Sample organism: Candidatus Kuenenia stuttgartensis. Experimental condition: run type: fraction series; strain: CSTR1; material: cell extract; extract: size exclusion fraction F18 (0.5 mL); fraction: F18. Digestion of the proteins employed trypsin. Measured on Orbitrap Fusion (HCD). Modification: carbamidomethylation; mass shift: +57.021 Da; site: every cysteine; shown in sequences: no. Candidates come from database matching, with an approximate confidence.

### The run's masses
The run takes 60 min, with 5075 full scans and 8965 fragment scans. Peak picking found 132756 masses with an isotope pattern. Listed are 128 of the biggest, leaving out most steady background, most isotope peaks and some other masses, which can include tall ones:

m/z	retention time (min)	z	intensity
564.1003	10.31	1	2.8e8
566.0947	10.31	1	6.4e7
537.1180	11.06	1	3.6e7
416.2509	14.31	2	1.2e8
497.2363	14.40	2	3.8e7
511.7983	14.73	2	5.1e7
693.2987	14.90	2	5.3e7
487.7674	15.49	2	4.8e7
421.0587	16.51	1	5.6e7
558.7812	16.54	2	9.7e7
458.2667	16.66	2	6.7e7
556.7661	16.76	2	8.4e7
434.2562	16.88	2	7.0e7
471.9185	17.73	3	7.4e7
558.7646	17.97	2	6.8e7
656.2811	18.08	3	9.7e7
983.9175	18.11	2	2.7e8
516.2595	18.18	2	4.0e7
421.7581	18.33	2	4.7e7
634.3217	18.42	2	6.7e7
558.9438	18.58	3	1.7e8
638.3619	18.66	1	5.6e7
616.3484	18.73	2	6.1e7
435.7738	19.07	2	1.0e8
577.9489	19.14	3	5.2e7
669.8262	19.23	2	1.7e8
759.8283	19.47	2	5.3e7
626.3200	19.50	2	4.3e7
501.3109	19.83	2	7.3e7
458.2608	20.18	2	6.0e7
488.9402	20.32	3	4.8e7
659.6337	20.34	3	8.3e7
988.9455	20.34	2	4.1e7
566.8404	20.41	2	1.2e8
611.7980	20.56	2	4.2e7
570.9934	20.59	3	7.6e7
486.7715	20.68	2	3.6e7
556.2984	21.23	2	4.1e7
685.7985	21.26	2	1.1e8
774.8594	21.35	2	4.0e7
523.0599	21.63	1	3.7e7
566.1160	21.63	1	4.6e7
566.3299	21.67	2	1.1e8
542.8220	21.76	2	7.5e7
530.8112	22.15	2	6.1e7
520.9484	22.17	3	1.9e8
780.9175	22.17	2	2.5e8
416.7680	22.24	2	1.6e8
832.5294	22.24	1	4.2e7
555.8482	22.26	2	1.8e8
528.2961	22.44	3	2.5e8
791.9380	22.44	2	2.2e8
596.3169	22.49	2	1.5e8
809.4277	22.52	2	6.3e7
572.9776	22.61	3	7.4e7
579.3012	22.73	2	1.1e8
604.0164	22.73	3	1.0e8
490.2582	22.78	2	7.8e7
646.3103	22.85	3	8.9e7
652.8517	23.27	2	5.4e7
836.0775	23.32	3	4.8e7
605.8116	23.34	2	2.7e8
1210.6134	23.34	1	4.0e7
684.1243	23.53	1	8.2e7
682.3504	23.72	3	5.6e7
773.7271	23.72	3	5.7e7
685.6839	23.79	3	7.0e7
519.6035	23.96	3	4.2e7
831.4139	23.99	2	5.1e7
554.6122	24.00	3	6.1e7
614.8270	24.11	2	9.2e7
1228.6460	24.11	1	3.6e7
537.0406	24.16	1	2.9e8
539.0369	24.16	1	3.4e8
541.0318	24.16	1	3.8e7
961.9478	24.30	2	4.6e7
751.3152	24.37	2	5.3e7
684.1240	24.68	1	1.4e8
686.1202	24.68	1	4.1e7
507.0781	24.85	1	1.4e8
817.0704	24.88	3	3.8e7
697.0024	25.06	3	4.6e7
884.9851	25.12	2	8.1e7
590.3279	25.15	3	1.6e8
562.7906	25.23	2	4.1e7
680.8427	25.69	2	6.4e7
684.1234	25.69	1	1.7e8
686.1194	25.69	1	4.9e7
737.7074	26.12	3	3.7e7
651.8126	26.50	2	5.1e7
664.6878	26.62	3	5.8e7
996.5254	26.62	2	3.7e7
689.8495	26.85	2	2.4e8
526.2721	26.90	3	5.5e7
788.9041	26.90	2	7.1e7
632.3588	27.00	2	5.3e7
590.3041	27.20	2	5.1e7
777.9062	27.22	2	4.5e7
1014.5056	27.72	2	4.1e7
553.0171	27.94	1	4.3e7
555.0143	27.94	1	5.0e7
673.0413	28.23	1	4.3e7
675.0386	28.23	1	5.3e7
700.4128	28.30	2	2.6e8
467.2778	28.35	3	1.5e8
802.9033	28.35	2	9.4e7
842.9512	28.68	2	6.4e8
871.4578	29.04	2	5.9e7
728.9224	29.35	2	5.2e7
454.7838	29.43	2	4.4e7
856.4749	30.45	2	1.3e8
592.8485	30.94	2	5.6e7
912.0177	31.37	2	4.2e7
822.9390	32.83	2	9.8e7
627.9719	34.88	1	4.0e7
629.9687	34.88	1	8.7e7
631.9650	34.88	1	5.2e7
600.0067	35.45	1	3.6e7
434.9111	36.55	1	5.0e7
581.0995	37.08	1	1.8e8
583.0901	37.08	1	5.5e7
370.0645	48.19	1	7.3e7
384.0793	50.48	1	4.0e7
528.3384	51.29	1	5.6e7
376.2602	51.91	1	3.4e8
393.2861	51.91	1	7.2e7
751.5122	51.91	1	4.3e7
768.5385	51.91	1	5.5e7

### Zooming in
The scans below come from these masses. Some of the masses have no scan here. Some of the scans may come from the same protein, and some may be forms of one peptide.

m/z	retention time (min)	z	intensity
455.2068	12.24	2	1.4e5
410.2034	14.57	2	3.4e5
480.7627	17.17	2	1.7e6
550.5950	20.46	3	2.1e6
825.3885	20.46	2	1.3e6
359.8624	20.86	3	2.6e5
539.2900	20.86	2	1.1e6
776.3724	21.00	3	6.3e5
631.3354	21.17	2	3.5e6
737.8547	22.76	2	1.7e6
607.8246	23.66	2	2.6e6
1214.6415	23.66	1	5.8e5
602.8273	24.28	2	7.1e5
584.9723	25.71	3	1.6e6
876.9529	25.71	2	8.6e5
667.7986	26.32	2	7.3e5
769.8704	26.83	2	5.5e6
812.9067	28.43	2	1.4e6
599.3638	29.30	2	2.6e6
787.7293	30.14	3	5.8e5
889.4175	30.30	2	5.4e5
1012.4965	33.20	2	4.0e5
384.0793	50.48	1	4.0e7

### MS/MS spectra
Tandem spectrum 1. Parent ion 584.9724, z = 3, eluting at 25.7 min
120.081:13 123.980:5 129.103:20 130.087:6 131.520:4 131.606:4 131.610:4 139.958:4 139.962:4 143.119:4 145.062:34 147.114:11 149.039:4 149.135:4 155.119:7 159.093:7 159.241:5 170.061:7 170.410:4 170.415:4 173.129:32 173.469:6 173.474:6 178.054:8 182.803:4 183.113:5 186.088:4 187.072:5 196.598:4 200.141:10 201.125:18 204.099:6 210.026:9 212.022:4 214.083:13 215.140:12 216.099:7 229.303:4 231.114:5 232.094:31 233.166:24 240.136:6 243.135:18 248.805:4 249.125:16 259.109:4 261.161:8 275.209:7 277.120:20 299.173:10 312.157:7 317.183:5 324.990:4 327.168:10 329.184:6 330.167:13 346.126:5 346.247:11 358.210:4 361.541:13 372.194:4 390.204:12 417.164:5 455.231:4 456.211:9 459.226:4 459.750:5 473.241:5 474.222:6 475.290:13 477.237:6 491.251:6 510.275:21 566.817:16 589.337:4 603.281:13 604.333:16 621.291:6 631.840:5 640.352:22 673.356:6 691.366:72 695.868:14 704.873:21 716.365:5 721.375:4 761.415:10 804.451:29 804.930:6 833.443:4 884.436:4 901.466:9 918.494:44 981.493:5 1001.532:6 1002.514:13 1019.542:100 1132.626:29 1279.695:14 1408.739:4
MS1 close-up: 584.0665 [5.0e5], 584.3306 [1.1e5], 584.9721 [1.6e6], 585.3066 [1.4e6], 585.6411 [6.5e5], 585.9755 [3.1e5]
Likeliest peptide: SGSLEFITNLSEEAKK - 99%
Annotation: {"1019.54": "y9", "691.37": "y6", "918.49": "y8", "145.06": "b2", "173.13": "internal-SL-CO", "232.09": "b3", "1132.63": "y10", "804.45": "y7", "233.17": "internal-FI-CO", "640.35": "y11^2", "510.28": "y9^2", "704.87": "y12^2", "277.12": "internal-EF", "129.10": "y1-H2O", "243.14": "internal-LE", "201.13": "internal-SL", "566.82": "y10^2", "249.13": "internal-EF-CO", "604.33": "y5", "1279.70": "y11", "695.87": "y12-H2O^2", "475.29": "y4", "120.08": "F immonium", "1002.51": "y9-NH3", "603.28": "b6-H2O", "330.17": "internal-SLE", "214.08": "b3-H2O", "390.20": "internal-LEF", "215.14": "internal-IT", "147.11": "y1", "346.25": "y3", "761.42": "y13^2", "200.14": "internal-AK", "327.17": "b4-H2O", "901.47": "y8-NH3", "456.21": "b5-H2O", "261.16": "internal-FI", "275.21": "y2", "312.16": "internal-SLE-H2O", "216.10": "internal-TN", "491.25": "internal-EFIT", "329.18": "internal-ITN", "474.22": "b5", "477.24": "internal-SLEF", "804.93": "y14^2", "673.36": "y6-H2O", "204.10": "a3", "130.09": "y1-NH3", "621.29": "b6", "1001.53": "y9-H2O", "716.37": "b7-H2O", "417.16": "internal-SEEA", "346.13": "internal-SEE", "183.11": "internal-SL-H2O", "459.75": "y8^2", "631.84": "y11-NH3^2", "1408.74": "y12", "259.11": "internal-EF-H2O", "372.19": "internal-LEF-H2O", "833.44": "y15^2"}

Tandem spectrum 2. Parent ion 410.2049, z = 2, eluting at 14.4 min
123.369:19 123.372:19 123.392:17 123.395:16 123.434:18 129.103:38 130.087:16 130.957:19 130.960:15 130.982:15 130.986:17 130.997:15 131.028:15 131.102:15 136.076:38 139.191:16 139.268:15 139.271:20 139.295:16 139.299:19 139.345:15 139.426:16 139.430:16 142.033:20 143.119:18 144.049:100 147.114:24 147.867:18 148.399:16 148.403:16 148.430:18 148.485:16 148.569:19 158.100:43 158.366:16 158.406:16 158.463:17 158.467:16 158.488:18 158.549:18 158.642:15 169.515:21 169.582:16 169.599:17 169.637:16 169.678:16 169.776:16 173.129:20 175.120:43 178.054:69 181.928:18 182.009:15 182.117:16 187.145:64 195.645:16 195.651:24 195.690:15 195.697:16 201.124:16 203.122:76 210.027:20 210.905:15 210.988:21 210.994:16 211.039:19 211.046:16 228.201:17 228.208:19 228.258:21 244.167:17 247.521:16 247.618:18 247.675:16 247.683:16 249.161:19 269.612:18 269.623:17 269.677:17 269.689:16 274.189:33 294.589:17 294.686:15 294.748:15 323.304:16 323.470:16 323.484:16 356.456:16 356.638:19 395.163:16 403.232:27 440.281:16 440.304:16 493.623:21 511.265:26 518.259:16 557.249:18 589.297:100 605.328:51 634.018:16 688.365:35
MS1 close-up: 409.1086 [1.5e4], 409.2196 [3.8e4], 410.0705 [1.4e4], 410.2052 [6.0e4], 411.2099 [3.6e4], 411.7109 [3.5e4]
Likeliest peptide: MVADEVR - 90%
Annotation: {"589.30": "y5", "203.12": "a2", "175.12": "y1", "688.37": "y6", "274.19": "y2", "403.23": "y3", "518.26": "y4"}

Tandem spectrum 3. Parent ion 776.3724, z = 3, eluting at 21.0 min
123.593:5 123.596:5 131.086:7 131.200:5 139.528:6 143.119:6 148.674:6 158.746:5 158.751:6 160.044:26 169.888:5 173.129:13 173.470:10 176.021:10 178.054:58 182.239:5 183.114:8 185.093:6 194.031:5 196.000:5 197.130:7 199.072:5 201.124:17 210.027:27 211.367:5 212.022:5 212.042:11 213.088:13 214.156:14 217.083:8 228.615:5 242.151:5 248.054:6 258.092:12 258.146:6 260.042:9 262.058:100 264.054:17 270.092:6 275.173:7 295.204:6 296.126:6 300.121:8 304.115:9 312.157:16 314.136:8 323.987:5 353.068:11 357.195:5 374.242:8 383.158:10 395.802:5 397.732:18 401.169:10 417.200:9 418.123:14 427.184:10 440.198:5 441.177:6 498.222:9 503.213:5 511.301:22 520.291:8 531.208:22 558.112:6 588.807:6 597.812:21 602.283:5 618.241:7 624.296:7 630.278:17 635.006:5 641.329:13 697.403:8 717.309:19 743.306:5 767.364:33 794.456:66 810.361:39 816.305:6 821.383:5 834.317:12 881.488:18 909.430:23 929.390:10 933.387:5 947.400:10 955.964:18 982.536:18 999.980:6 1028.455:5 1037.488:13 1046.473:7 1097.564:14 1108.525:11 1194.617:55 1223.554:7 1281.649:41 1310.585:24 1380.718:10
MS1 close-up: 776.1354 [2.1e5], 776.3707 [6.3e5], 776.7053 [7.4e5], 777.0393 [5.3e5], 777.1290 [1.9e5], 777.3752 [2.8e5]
Likeliest peptide: LSESPCCLVSPDTSPSVHVQK - 99%
Annotation: {"794.46": "y7", "1194.62": "y11", "1281.65": "y12", "511.30": "y4", "531.21": "internal-PCCL", "597.81": "y11^2", "717.31": "internal-PCCLVS", "881.49": "y8", "982.54": "y9", "955.96": "y17^2", "397.73": "y7^2", "630.28": "internal-PCCLV", "201.12": "b2", "312.16": "b3-H2O", "418.12": "internal-PCC", "1097.56": "y10", "173.13": "a2", "641.33": "y12^2", "834.32": "b7", "1380.72": "y13", "929.39": "b8-H2O", "947.40": "b8", "401.17": "internal-SESP", "417.20": "b4", "498.22": "internal-PDTSP", "304.12": "internal-SES", "314.14": "internal-ESP", "183.11": "b2-H2O", "374.24": "y3", "520.29": "internal-PSVHV", "697.40": "y6", "300.12": "internal-SPD", "275.17": "y2", "1046.47": "b9", "816.31": "b7-H2O", "296.13": "internal-ESP-H2O", "588.81": "y11-H2O^2", "258.15": "y2-NH3", "1028.46": "b9-H2O"}

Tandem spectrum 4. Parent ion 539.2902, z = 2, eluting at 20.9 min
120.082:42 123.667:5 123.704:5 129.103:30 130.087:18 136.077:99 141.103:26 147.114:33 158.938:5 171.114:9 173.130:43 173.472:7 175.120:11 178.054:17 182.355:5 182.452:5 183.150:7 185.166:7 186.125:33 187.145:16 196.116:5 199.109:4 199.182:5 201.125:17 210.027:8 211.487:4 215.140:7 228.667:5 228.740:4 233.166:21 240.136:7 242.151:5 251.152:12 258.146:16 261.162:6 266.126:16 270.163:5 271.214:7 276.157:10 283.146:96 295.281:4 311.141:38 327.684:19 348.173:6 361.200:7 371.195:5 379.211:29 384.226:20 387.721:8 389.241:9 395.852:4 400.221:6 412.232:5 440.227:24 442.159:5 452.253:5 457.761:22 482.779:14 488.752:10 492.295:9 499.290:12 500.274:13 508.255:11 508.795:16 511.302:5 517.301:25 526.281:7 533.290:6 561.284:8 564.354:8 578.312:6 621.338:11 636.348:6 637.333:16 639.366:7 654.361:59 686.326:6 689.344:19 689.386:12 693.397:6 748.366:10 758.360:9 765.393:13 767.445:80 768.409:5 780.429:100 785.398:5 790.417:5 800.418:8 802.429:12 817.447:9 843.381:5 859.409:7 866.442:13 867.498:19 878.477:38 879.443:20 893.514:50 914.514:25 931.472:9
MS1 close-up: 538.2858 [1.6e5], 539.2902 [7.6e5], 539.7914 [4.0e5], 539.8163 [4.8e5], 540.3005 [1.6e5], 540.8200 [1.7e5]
Likeliest peptide: YFLHQIEK - 99%
Annotation: {"136.08": "Y immonium", "283.15": "a2", "767.45": "y6", "654.36": "y5", "120.08": "F immonium", "311.14": "b2", "147.11": "y1", "129.10": "y1-H2O", "379.21": "internal-LHQ", "517.30": "y4", "914.51": "y7", "457.76": "y7^2", "233.17": "internal-FL-CO", "384.23": "y6^2", "327.68": "y5^2", "689.34": "b5", "130.09": "y1-NH3", "258.15": "y2-H2O", "637.33": "y5-NH3", "266.13": "internal-HQ", "500.27": "y4-NH3", "251.15": "internal-LH", "802.43": "b6", "499.29": "y4-H2O", "508.26": "internal-HQIE", "276.16": "y2", "389.24": "y3", "492.30": "internal-LHQI", "931.47": "b7", "561.28": "b4", "526.28": "internal-FLHQ", "533.29": "a4", "261.16": "internal-FL", "636.35": "y5-H2O", "785.40": "b6-NH3", "371.20": "internal-QIE", "242.15": "internal-QI"}

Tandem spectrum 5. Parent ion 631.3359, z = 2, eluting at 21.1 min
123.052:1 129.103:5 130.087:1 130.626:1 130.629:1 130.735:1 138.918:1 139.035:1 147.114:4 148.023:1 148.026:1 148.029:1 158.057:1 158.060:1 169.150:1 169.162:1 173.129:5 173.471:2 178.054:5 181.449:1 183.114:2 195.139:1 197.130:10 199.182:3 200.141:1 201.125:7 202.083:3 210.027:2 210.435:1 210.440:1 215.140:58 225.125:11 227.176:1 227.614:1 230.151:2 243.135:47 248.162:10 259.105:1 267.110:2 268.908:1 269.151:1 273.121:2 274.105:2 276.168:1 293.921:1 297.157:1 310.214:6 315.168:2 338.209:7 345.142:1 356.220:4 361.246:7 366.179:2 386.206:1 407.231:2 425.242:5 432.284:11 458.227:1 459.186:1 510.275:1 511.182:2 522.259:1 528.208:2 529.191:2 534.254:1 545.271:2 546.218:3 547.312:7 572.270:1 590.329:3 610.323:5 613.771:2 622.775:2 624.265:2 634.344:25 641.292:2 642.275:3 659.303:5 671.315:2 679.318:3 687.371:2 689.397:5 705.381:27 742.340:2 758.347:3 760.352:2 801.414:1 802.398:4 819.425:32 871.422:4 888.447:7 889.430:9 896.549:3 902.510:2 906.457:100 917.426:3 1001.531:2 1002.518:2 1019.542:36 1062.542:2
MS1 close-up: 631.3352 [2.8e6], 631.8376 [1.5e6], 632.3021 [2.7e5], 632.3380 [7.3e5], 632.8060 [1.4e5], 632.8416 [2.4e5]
Likeliest peptide: ELISNASDALTK - 99%
Annotation: {"906.46": "y9", "215.14": "a2", "243.14": "b2", "1019.54": "y10", "819.43": "y8", "705.38": "y7", "634.34": "y6", "432.28": "y4", "225.13": "b2-H2O", "248.16": "y2", "889.43": "y9-NH3", "338.21": "b3-H2O", "547.31": "y5", "888.45": "y9-H2O", "361.25": "y3", "201.13": "internal-IS", "610.32": "b6-H2O", "173.13": "internal-IS-CO", "425.24": "b4-H2O", "129.10": "y1-H2O", "356.22": "b3", "147.11": "y1", "802.40": "y8-NH3", "199.18": "internal-LI-CO", "202.08": "internal-SN", "273.12": "internal-SNA", "1002.52": "y10-NH3", "1001.53": "y10-H2O", "274.11": "internal-ASD", "230.15": "y2-H2O", "183.11": "internal-IS-H2O", "315.17": "internal-ISN", "687.37": "y7-H2O", "227.18": "internal-LI", "130.09": "y1-NH3", "297.16": "internal-ISN-H2O", "386.21": "internal-ISNA", "510.28": "y10^2", "345.14": "internal-ASDA", "801.41": "y8-H2O"}

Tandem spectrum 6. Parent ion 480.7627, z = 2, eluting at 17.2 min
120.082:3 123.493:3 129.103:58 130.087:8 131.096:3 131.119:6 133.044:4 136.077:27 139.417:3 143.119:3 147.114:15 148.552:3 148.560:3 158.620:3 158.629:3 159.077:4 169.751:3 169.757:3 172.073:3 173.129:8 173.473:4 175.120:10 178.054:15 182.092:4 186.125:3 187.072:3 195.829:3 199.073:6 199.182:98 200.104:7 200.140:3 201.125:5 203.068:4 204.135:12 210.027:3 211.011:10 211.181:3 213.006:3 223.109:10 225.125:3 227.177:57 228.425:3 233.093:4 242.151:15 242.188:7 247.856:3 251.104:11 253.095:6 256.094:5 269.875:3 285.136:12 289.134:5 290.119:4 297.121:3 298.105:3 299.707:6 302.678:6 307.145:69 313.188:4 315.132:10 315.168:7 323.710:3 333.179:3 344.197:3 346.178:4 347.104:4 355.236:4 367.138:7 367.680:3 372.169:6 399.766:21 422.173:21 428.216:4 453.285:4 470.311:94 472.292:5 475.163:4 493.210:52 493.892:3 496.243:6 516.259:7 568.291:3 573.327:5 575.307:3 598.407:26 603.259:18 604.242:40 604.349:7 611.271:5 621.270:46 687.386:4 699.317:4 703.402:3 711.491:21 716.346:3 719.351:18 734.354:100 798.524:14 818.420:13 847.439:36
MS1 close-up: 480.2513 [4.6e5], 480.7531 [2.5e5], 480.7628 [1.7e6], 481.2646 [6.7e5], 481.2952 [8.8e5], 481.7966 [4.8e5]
Likeliest peptide: ILIQADCK - 99%
Annotation: {"734.35": "y6", "199.18": "a2", "307.15": "y2", "129.10": "y1-H2O", "227.18": "b2", "493.21": "y4", "621.27": "y5", "604.24": "y5-NH3", "847.44": "y7", "422.17": "y3", "603.26": "y5-H2O", "242.15": "internal-IQ", "147.11": "y1", "315.13": "internal-QAD", "130.09": "y1-NH3", "200.10": "internal-QA", "289.13": "y2-H2O", "290.12": "y2-NH3", "428.22": "internal-IQAD", "347.10": "internal-ADC", "159.08": "internal-AD-CO", "313.19": "internal-IQA", "475.16": "internal-QADC", "355.24": "internal-LIQ", "133.04": "C(cam) immonium", "187.07": "internal-AD", "367.68": "y6^2", "716.35": "y6-H2O"}

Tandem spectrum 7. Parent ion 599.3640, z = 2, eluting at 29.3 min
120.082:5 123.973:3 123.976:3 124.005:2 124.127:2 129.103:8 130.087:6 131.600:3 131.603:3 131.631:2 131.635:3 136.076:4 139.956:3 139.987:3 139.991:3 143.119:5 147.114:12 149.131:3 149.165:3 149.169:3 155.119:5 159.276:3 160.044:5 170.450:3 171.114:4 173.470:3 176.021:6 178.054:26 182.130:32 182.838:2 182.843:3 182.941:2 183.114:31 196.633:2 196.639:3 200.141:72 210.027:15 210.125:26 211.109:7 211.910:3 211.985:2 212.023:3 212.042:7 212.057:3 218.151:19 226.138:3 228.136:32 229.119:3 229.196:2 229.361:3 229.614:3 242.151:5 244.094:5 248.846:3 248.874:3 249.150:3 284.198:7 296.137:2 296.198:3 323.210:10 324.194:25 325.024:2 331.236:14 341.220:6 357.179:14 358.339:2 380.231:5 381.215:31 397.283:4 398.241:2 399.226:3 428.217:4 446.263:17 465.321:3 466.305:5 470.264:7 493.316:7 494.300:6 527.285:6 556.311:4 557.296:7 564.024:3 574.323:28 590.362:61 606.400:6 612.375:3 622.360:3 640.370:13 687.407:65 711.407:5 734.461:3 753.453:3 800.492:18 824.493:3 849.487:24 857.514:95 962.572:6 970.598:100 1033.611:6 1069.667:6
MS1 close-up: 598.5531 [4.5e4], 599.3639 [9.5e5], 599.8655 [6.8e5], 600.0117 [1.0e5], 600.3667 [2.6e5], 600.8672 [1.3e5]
Likeliest peptide: QVLGLLQDIAK - 99%
Annotation: {"970.60": "y9", "857.51": "y8", "200.14": "a2", "687.41": "y6", "590.36": "prec-H2O^2", "228.14": "b2", "381.22": "b4-NH3", "574.32": "y5", "210.13": "b2-H2O", "324.19": "b3-NH3", "849.49": "b8-H2O", "218.15": "y2", "800.49": "y7", "446.26": "y4", "357.18": "internal-LQD", "331.24": "y3", "147.11": "y1", "323.21": "b3-H2O", "129.10": "y1-H2O", "557.30": "y5-NH3", "284.20": "internal-LGL", "211.11": "b2-NH3", "493.32": "b5-H2O", "470.26": "internal-LLQD", "1033.61": "b10-H2O", "962.57": "b9-H2O", "606.40": "b6-H2O", "1069.67": "y10", "341.22": "b3", "494.30": "b5-NH3", "130.09": "y1-NH3", "242.15": "internal-LQ", "143.12": "internal-LG-CO", "244.09": "internal-QD", "380.23": "b4-H2O", "397.28": "internal-LGLL", "171.11": "internal-LG", "428.22": "internal-QDIA", "556.31": "y5-H2O", "734.46": "b7-H2O", "229.12": "internal-DI", "398.24": "b4"}

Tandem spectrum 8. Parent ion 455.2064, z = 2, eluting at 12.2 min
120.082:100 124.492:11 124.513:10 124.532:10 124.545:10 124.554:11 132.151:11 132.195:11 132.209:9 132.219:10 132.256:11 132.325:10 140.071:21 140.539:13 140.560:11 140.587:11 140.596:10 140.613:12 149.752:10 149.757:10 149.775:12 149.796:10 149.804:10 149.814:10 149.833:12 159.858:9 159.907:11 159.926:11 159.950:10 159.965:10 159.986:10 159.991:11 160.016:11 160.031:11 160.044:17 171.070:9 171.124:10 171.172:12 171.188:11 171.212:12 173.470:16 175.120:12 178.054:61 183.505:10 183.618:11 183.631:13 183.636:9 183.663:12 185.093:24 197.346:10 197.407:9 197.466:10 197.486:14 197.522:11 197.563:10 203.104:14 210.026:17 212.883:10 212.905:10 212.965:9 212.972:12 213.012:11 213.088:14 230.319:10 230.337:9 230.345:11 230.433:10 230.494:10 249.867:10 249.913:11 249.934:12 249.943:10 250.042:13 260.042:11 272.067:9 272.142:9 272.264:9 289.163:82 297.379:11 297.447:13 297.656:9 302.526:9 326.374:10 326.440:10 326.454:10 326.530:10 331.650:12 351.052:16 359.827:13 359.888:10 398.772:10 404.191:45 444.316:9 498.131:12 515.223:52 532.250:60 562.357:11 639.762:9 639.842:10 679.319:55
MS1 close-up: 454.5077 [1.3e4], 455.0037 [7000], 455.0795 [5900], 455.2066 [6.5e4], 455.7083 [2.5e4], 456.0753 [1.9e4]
Likeliest peptide: ETFQDNR - 99%
Annotation: {"120.08": "F immonium", "289.16": "y2", "532.25": "y4", "679.32": "y5", "515.22": "y4-NH3", "404.19": "y3", "203.10": "a2", "213.09": "b2-H2O", "175.12": "y1", "331.65": "y5-NH3^2"}

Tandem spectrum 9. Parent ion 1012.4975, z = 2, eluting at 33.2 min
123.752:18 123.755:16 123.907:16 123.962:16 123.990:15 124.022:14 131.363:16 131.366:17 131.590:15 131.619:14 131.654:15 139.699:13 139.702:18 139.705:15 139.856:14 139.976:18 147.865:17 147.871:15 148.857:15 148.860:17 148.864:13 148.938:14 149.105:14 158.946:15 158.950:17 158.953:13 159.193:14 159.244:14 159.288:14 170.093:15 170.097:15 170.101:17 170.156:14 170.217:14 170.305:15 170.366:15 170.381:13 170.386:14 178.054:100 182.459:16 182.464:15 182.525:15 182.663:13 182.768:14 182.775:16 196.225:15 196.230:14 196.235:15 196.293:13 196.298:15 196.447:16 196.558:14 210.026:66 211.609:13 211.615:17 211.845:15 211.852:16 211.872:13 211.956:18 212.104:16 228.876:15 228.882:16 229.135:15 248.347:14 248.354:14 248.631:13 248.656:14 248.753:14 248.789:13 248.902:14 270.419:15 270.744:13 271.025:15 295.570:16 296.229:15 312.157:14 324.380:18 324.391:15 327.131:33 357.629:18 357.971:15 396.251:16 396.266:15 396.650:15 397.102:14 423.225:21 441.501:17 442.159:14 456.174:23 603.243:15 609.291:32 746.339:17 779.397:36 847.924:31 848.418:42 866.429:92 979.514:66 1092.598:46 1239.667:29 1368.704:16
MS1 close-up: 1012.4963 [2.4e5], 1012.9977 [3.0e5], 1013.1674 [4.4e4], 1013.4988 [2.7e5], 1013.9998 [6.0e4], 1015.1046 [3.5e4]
Likeliest peptide: LTDPNDEFLLSGLGEFEK - 99%
Annotation: {"866.43": "y8", "979.51": "y9", "1092.60": "y10", "848.42": "y8-H2O", "779.40": "y7", "327.13": "internal-DPN", "609.29": "y5", "847.92": "y15^2", "1239.67": "y11", "456.17": "internal-PNDE", "423.23": "y3", "1368.70": "y12", "603.24": "internal-PNDEF", "442.16": "internal-DPND", "312.16": "b3-H2O"}

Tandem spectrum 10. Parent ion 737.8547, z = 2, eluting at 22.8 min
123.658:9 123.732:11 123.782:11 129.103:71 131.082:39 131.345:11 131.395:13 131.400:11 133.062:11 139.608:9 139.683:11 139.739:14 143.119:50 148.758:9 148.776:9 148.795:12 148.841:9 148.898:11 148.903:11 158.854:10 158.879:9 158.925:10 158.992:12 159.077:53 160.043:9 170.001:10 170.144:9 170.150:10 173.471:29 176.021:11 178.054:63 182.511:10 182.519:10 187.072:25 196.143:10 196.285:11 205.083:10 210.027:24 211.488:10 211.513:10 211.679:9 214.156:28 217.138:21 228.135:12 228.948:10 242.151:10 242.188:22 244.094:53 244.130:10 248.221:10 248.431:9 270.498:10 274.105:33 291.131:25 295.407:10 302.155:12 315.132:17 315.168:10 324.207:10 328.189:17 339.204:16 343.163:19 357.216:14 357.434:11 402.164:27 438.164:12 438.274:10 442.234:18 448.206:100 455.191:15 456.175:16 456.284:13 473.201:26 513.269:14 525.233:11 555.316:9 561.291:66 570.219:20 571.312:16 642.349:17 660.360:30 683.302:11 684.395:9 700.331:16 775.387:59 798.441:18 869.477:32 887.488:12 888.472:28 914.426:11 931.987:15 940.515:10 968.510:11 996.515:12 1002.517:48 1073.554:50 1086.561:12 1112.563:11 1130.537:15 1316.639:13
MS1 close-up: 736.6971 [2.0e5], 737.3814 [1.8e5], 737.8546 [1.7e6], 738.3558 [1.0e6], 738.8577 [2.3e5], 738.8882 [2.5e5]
Likeliest peptide: SADQANLDVLKDAD - 99%
Annotation: {"448.21": "y4", "561.29": "y5", "775.39": "y7", "159.08": "b2", "1073.55": "y10", "1002.52": "y9", "131.08": "a2", "274.11": "b3", "660.36": "y6", "888.47": "y8", "402.16": "b4", "473.20": "b5", "187.07": "y2-H2O", "570.22": "b6-NH3", "343.16": "internal-NLD", "442.23": "internal-NLDV", "642.35": "y6-H2O", "315.13": "internal-ADQ", "328.19": "internal-LDV", "456.18": "b5-NH3", "700.33": "b7", "455.19": "b5-H2O", "357.22": "internal-LKD", "456.28": "internal-DVLK", "1316.64": "y12", "914.43": "b9", "683.30": "b7-NH3", "205.08": "y2", "315.17": "internal-KDA"}

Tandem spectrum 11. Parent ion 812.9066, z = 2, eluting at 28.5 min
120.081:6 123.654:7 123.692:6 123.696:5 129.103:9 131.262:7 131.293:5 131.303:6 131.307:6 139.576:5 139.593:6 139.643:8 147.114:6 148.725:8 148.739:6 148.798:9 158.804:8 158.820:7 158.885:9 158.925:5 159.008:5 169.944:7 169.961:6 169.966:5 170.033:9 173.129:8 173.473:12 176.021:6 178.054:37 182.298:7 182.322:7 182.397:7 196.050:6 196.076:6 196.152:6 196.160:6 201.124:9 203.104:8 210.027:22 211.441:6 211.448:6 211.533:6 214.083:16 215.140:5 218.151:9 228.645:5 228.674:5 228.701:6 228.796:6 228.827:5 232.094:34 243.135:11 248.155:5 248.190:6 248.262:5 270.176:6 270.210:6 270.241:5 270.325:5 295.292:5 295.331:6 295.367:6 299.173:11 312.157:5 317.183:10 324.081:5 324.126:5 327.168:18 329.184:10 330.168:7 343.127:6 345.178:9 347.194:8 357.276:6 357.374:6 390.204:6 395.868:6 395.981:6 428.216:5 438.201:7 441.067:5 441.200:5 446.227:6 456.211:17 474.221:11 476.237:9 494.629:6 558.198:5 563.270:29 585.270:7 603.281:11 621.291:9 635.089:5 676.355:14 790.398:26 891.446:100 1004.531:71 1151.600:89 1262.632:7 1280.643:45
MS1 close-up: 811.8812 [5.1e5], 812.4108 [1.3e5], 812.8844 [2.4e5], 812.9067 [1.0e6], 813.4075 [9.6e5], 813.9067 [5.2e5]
Compared with scan 1, this peptide measures about 128.10 Da lighter. Recurring here: that scan's b3, b5, b6 and y1. Moved by the same mass: that scan's y3 to 218.15 (y2 here), y4 to 347.19 (y3 here), y5 to 476.24 (y4 here), y6 to 563.27 (y5 here), y7 to 676.36 (y6 here).
Likeliest peptide: SGSLEFITNLSEEAK - 99%
Annotation: {"891.45": "y8", "1151.60": "y10", "1004.53": "y9", "1280.64": "y11", "232.09": "b3", "563.27": "y5", "790.40": "y7", "327.17": "b4-H2O", "456.21": "b5-H2O", "214.08": "b3-H2O", "676.36": "y6", "243.14": "internal-LE", "474.22": "b5", "603.28": "b6-H2O", "329.18": "y3-H2O", "317.18": "a4", "621.29": "b6", "345.18": "b4", "476.24": "y4", "218.15": "y2", "129.10": "y1-H2O", "201.12": "y2-NH3", "347.19": "y3", "330.17": "y3-NH3", "1262.63": "y11-H2O", "390.20": "internal-LEF", "147.11": "y1", "120.08": "F immonium", "446.23": "y8^2", "215.14": "internal-IT"}

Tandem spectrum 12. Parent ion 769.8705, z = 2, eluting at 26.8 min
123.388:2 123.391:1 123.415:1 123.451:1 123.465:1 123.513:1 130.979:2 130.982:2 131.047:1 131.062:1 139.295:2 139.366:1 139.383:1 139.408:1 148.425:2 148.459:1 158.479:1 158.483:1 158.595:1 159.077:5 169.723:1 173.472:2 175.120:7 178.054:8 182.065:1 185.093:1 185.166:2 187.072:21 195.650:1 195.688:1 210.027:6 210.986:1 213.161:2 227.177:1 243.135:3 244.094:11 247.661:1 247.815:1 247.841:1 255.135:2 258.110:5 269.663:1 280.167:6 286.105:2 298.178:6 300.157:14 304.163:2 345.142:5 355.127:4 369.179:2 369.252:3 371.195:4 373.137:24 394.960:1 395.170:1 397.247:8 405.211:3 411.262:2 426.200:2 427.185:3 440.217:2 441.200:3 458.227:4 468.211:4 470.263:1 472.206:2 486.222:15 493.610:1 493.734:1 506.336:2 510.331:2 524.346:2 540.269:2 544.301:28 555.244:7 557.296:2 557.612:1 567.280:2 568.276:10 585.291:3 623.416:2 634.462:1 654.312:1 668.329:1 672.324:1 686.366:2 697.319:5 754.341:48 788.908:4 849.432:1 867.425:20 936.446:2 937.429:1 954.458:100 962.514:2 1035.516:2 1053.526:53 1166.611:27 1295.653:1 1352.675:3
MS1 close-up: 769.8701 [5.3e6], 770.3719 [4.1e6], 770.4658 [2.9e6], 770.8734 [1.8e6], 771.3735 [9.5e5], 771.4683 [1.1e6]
Likeliest peptide: DAGELVSLGEYTER - 99%
Annotation: {"954.46": "y8", "1053.53": "y9", "754.34": "y6", "1166.61": "y10", "373.14": "b4", "187.07": "b2", "867.43": "y7", "486.22": "b5", "300.16": "internal-GEL", "244.09": "b3", "568.28": "y4", "175.12": "y1", "258.11": "internal-AGE", "159.08": "a2", "697.32": "y5", "345.14": "a4", "458.23": "a5", "468.21": "b5-H2O", "371.20": "internal-AGEL", "355.13": "b4-H2O", "243.14": "internal-EL", "585.29": "b6", "1352.68": "y12", "405.21": "y3", "1035.52": "y9-H2O", "936.45": "y8-H2O", "567.28": "b6-H2O", "185.17": "internal-LV-CO", "213.16": "internal-LV", "557.30": "a6", "304.16": "y2", "654.31": "b7-H2O", "937.43": "y8-NH3", "668.33": "y12-NH3^2", "672.32": "b7", "1295.65": "y11"}

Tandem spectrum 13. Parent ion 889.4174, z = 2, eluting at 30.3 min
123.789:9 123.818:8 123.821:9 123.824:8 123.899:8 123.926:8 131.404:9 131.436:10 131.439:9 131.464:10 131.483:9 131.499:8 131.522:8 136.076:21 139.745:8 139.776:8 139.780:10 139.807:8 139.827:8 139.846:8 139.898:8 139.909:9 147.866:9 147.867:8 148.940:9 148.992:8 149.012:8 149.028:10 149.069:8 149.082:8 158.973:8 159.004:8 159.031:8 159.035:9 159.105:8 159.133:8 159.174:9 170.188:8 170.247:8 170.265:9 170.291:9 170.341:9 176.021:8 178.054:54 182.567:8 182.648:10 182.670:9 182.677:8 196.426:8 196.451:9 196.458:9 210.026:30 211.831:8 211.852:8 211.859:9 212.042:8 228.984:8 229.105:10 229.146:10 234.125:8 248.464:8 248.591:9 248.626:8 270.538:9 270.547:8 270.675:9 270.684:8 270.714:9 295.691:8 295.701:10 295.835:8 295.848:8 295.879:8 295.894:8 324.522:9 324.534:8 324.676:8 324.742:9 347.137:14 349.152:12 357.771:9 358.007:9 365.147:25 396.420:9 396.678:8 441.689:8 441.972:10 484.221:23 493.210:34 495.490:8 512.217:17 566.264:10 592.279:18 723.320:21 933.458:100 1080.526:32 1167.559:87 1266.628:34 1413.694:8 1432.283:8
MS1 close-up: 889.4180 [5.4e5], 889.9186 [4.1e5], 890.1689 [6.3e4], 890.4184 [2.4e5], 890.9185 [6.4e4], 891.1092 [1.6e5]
Likeliest peptide: YSNFVSFPIMVCGEK - 99%
Annotation: {"933.46": "y8", "1167.56": "y10", "1266.63": "y11", "493.21": "y4", "1080.53": "y9", "365.15": "b3", "484.22": "a4", "136.08": "Y immonium", "723.32": "y6", "592.28": "y5", "512.22": "b4", "347.14": "b3-H2O", "349.15": "internal-SNF", "1413.69": "y12"}

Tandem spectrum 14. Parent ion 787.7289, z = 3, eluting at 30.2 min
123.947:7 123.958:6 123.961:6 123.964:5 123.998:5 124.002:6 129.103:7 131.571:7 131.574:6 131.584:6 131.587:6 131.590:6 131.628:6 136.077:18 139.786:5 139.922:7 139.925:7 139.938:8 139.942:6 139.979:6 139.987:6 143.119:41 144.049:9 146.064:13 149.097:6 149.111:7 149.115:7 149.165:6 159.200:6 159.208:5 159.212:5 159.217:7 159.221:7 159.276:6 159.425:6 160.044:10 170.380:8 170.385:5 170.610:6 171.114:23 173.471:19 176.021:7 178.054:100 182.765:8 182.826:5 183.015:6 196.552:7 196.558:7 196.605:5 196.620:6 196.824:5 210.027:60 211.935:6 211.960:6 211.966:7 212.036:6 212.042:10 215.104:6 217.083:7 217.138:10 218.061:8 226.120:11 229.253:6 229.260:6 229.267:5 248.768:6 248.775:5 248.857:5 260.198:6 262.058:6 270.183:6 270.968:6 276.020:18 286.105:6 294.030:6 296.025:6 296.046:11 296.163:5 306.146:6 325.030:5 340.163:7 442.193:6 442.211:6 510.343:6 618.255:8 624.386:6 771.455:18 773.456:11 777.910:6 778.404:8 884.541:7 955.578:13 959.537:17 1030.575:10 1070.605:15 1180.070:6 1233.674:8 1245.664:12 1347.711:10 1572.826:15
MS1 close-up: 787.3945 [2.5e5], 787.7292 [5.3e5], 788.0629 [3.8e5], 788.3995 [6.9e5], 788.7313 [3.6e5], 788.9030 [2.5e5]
Likeliest peptide: GIVDTSSEPQNYDAIFNHLLK - 99%
Annotation: {"143.12": "a2", "171.11": "b2", "136.08": "Y immonium", "771.46": "y6", "1572.83": "y13", "1070.61": "y9", "955.58": "y8", "1347.71": "y11", "1233.67": "y10", "778.40": "y13-NH3^2", "618.26": "internal-PQNYD", "884.54": "y7", "129.10": "y1-H2O", "340.16": "internal-PQN", "624.39": "y5", "270.18": "b3", "260.20": "y2", "777.91": "y13-H2O^2", "442.19": "internal-SEPQ", "510.34": "y4"}

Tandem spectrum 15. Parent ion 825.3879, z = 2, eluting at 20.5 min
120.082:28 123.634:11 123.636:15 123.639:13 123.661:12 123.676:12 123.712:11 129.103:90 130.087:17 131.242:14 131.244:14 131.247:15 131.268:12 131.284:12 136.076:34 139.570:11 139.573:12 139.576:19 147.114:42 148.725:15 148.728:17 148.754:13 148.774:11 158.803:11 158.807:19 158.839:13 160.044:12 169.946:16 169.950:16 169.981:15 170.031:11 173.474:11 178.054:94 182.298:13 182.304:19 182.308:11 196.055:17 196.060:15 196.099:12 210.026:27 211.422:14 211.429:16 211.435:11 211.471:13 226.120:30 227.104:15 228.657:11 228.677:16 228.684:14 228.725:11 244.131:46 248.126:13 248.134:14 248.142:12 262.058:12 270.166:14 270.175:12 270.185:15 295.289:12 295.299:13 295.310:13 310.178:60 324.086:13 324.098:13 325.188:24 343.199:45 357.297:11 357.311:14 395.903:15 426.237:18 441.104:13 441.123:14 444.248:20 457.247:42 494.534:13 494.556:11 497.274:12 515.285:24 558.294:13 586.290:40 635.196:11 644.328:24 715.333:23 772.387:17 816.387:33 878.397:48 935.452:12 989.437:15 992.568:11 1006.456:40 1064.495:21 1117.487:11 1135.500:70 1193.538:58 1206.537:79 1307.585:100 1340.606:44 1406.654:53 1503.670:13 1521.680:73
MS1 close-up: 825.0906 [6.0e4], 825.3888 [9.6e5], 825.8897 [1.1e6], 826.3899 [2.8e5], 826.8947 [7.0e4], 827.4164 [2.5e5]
Likeliest peptide: KDVTAEQYEEFYK - 99%
Annotation: {"1307.59": "y10", "129.10": "y1-H2O", "1206.54": "y9", "1521.68": "y12", "1135.50": "y8", "310.18": "y2", "1193.54": "b10", "1406.65": "y11", "878.40": "y6", "244.13": "b2", "343.20": "b3", "1340.61": "b11", "457.25": "y3", "147.11": "y1", "586.29": "y4", "1006.46": "y7", "136.08": "Y immonium", "816.39": "prec-H2O^2", "226.12": "b2-H2O", "120.08": "F immonium", "325.19": "b3-H2O", "644.33": "b6", "515.29": "b5", "715.33": "y5", "1064.50": "b9", "444.25": "b4", "426.24": "b4-H2O", "772.39": "b7", "130.09": "y1-NH3", "227.10": "b2-NH3", "989.44": "y7-NH3", "1503.67": "b12", "497.27": "b5-H2O", "935.45": "b8", "1117.49": "y8-H2O"}

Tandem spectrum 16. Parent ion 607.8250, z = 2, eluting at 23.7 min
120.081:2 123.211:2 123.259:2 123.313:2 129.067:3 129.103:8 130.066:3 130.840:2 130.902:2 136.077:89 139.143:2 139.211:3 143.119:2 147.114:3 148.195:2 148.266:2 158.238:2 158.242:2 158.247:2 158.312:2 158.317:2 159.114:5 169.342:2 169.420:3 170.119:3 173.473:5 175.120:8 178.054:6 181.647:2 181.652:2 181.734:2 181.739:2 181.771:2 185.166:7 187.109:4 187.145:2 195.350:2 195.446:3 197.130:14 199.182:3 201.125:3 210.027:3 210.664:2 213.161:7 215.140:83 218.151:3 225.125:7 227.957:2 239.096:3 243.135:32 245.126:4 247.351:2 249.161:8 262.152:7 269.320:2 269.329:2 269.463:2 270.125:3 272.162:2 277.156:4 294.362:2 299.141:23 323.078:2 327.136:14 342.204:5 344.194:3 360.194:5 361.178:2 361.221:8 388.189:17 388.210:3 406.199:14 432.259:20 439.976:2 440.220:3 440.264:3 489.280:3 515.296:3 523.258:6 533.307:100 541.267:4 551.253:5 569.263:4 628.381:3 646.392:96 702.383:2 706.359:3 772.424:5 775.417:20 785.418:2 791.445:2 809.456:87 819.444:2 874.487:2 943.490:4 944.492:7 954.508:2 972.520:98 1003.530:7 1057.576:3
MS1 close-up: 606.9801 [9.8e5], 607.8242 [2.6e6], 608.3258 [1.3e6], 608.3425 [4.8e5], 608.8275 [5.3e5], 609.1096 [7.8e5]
Likeliest peptide: EIYYITAVSR - 99%
Annotation: {"533.31": "y5", "972.52": "y8", "646.39": "y6", "136.08": "Y immonium", "809.46": "y7", "215.14": "a2", "243.14": "b2", "299.14": "internal-YY-CO", "432.26": "y4", "388.19": "b3-H2O", "327.14": "internal-YY", "406.20": "b3", "361.22": "y3", "175.12": "y1", "249.16": "internal-IY-CO", "225.13": "b2-H2O", "262.15": "y2", "551.25": "b4-H2O", "159.11": "internal-VS-CO", "187.11": "internal-VS", "245.13": "y2-NH3", "541.27": "a4", "569.26": "b4", "277.16": "internal-IY", "440.22": "internal-IYY", "515.30": "y5-H2O", "344.19": "y3-NH3", "628.38": "y6-H2O", "272.16": "internal-TAV", "791.45": "y7-H2O", "954.51": "y8-H2O"}

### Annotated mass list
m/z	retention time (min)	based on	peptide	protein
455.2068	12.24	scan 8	ETFQDNR	HtpG
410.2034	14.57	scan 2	MVADEVR	HtpG
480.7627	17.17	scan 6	ILIQADCK	HtpG
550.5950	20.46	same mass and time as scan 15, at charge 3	KDVTAEQYEEFYK	HtpG
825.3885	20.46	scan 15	KDVTAEQYEEFYK	HtpG
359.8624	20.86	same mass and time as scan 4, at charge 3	YFLHQIEK	HtpG
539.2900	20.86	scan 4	YFLHQIEK	HtpG
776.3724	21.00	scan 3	LSESPCCLVSPDTSPSVHVQK	HtpG
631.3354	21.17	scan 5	ELISNASDALTK	HtpG
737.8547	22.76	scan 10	SADQANLDVLKDAD	HtpG
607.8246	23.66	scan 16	EIYYITAVSR	HtpG
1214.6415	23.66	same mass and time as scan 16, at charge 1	EIYYITAVSR	HtpG
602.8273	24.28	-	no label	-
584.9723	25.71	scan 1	SGSLEFITNLSEEAKK	HtpG
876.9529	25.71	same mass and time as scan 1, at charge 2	SGSLEFITNLSEEAKK	HtpG
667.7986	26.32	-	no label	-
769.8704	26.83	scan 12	DAGELVSLGEYTER	HtpG
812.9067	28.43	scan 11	SGSLEFITNLSEEAK	HtpG
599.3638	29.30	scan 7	QVLGLLQDIAK	HtpG
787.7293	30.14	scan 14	GIVDTSSEPQNYDAIFNHLLK	HtpG
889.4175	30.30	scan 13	YSNFVSFPIMVCGEK	HtpG
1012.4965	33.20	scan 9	LTDPNDEFLLSGLGEFEK	HtpG
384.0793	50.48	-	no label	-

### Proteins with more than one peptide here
- Scans 1, 2, 3, 4, 5, 6, 7, 8, 9, 10, 11, 12, 13, 14, 15 and 16: 16 peptides of Chaperone protein HtpG (HtpG, Q1PZN3, Kuenenia stuttgartiensis). These scans cover residues 38-49, 104-119, 136-142, 165-172, 203-217, 230-242, 295-302, 328-334, 346-356, 400-413, 420-429, 451-468, 473-486, 488-508 and 527-547 of its 636 residues.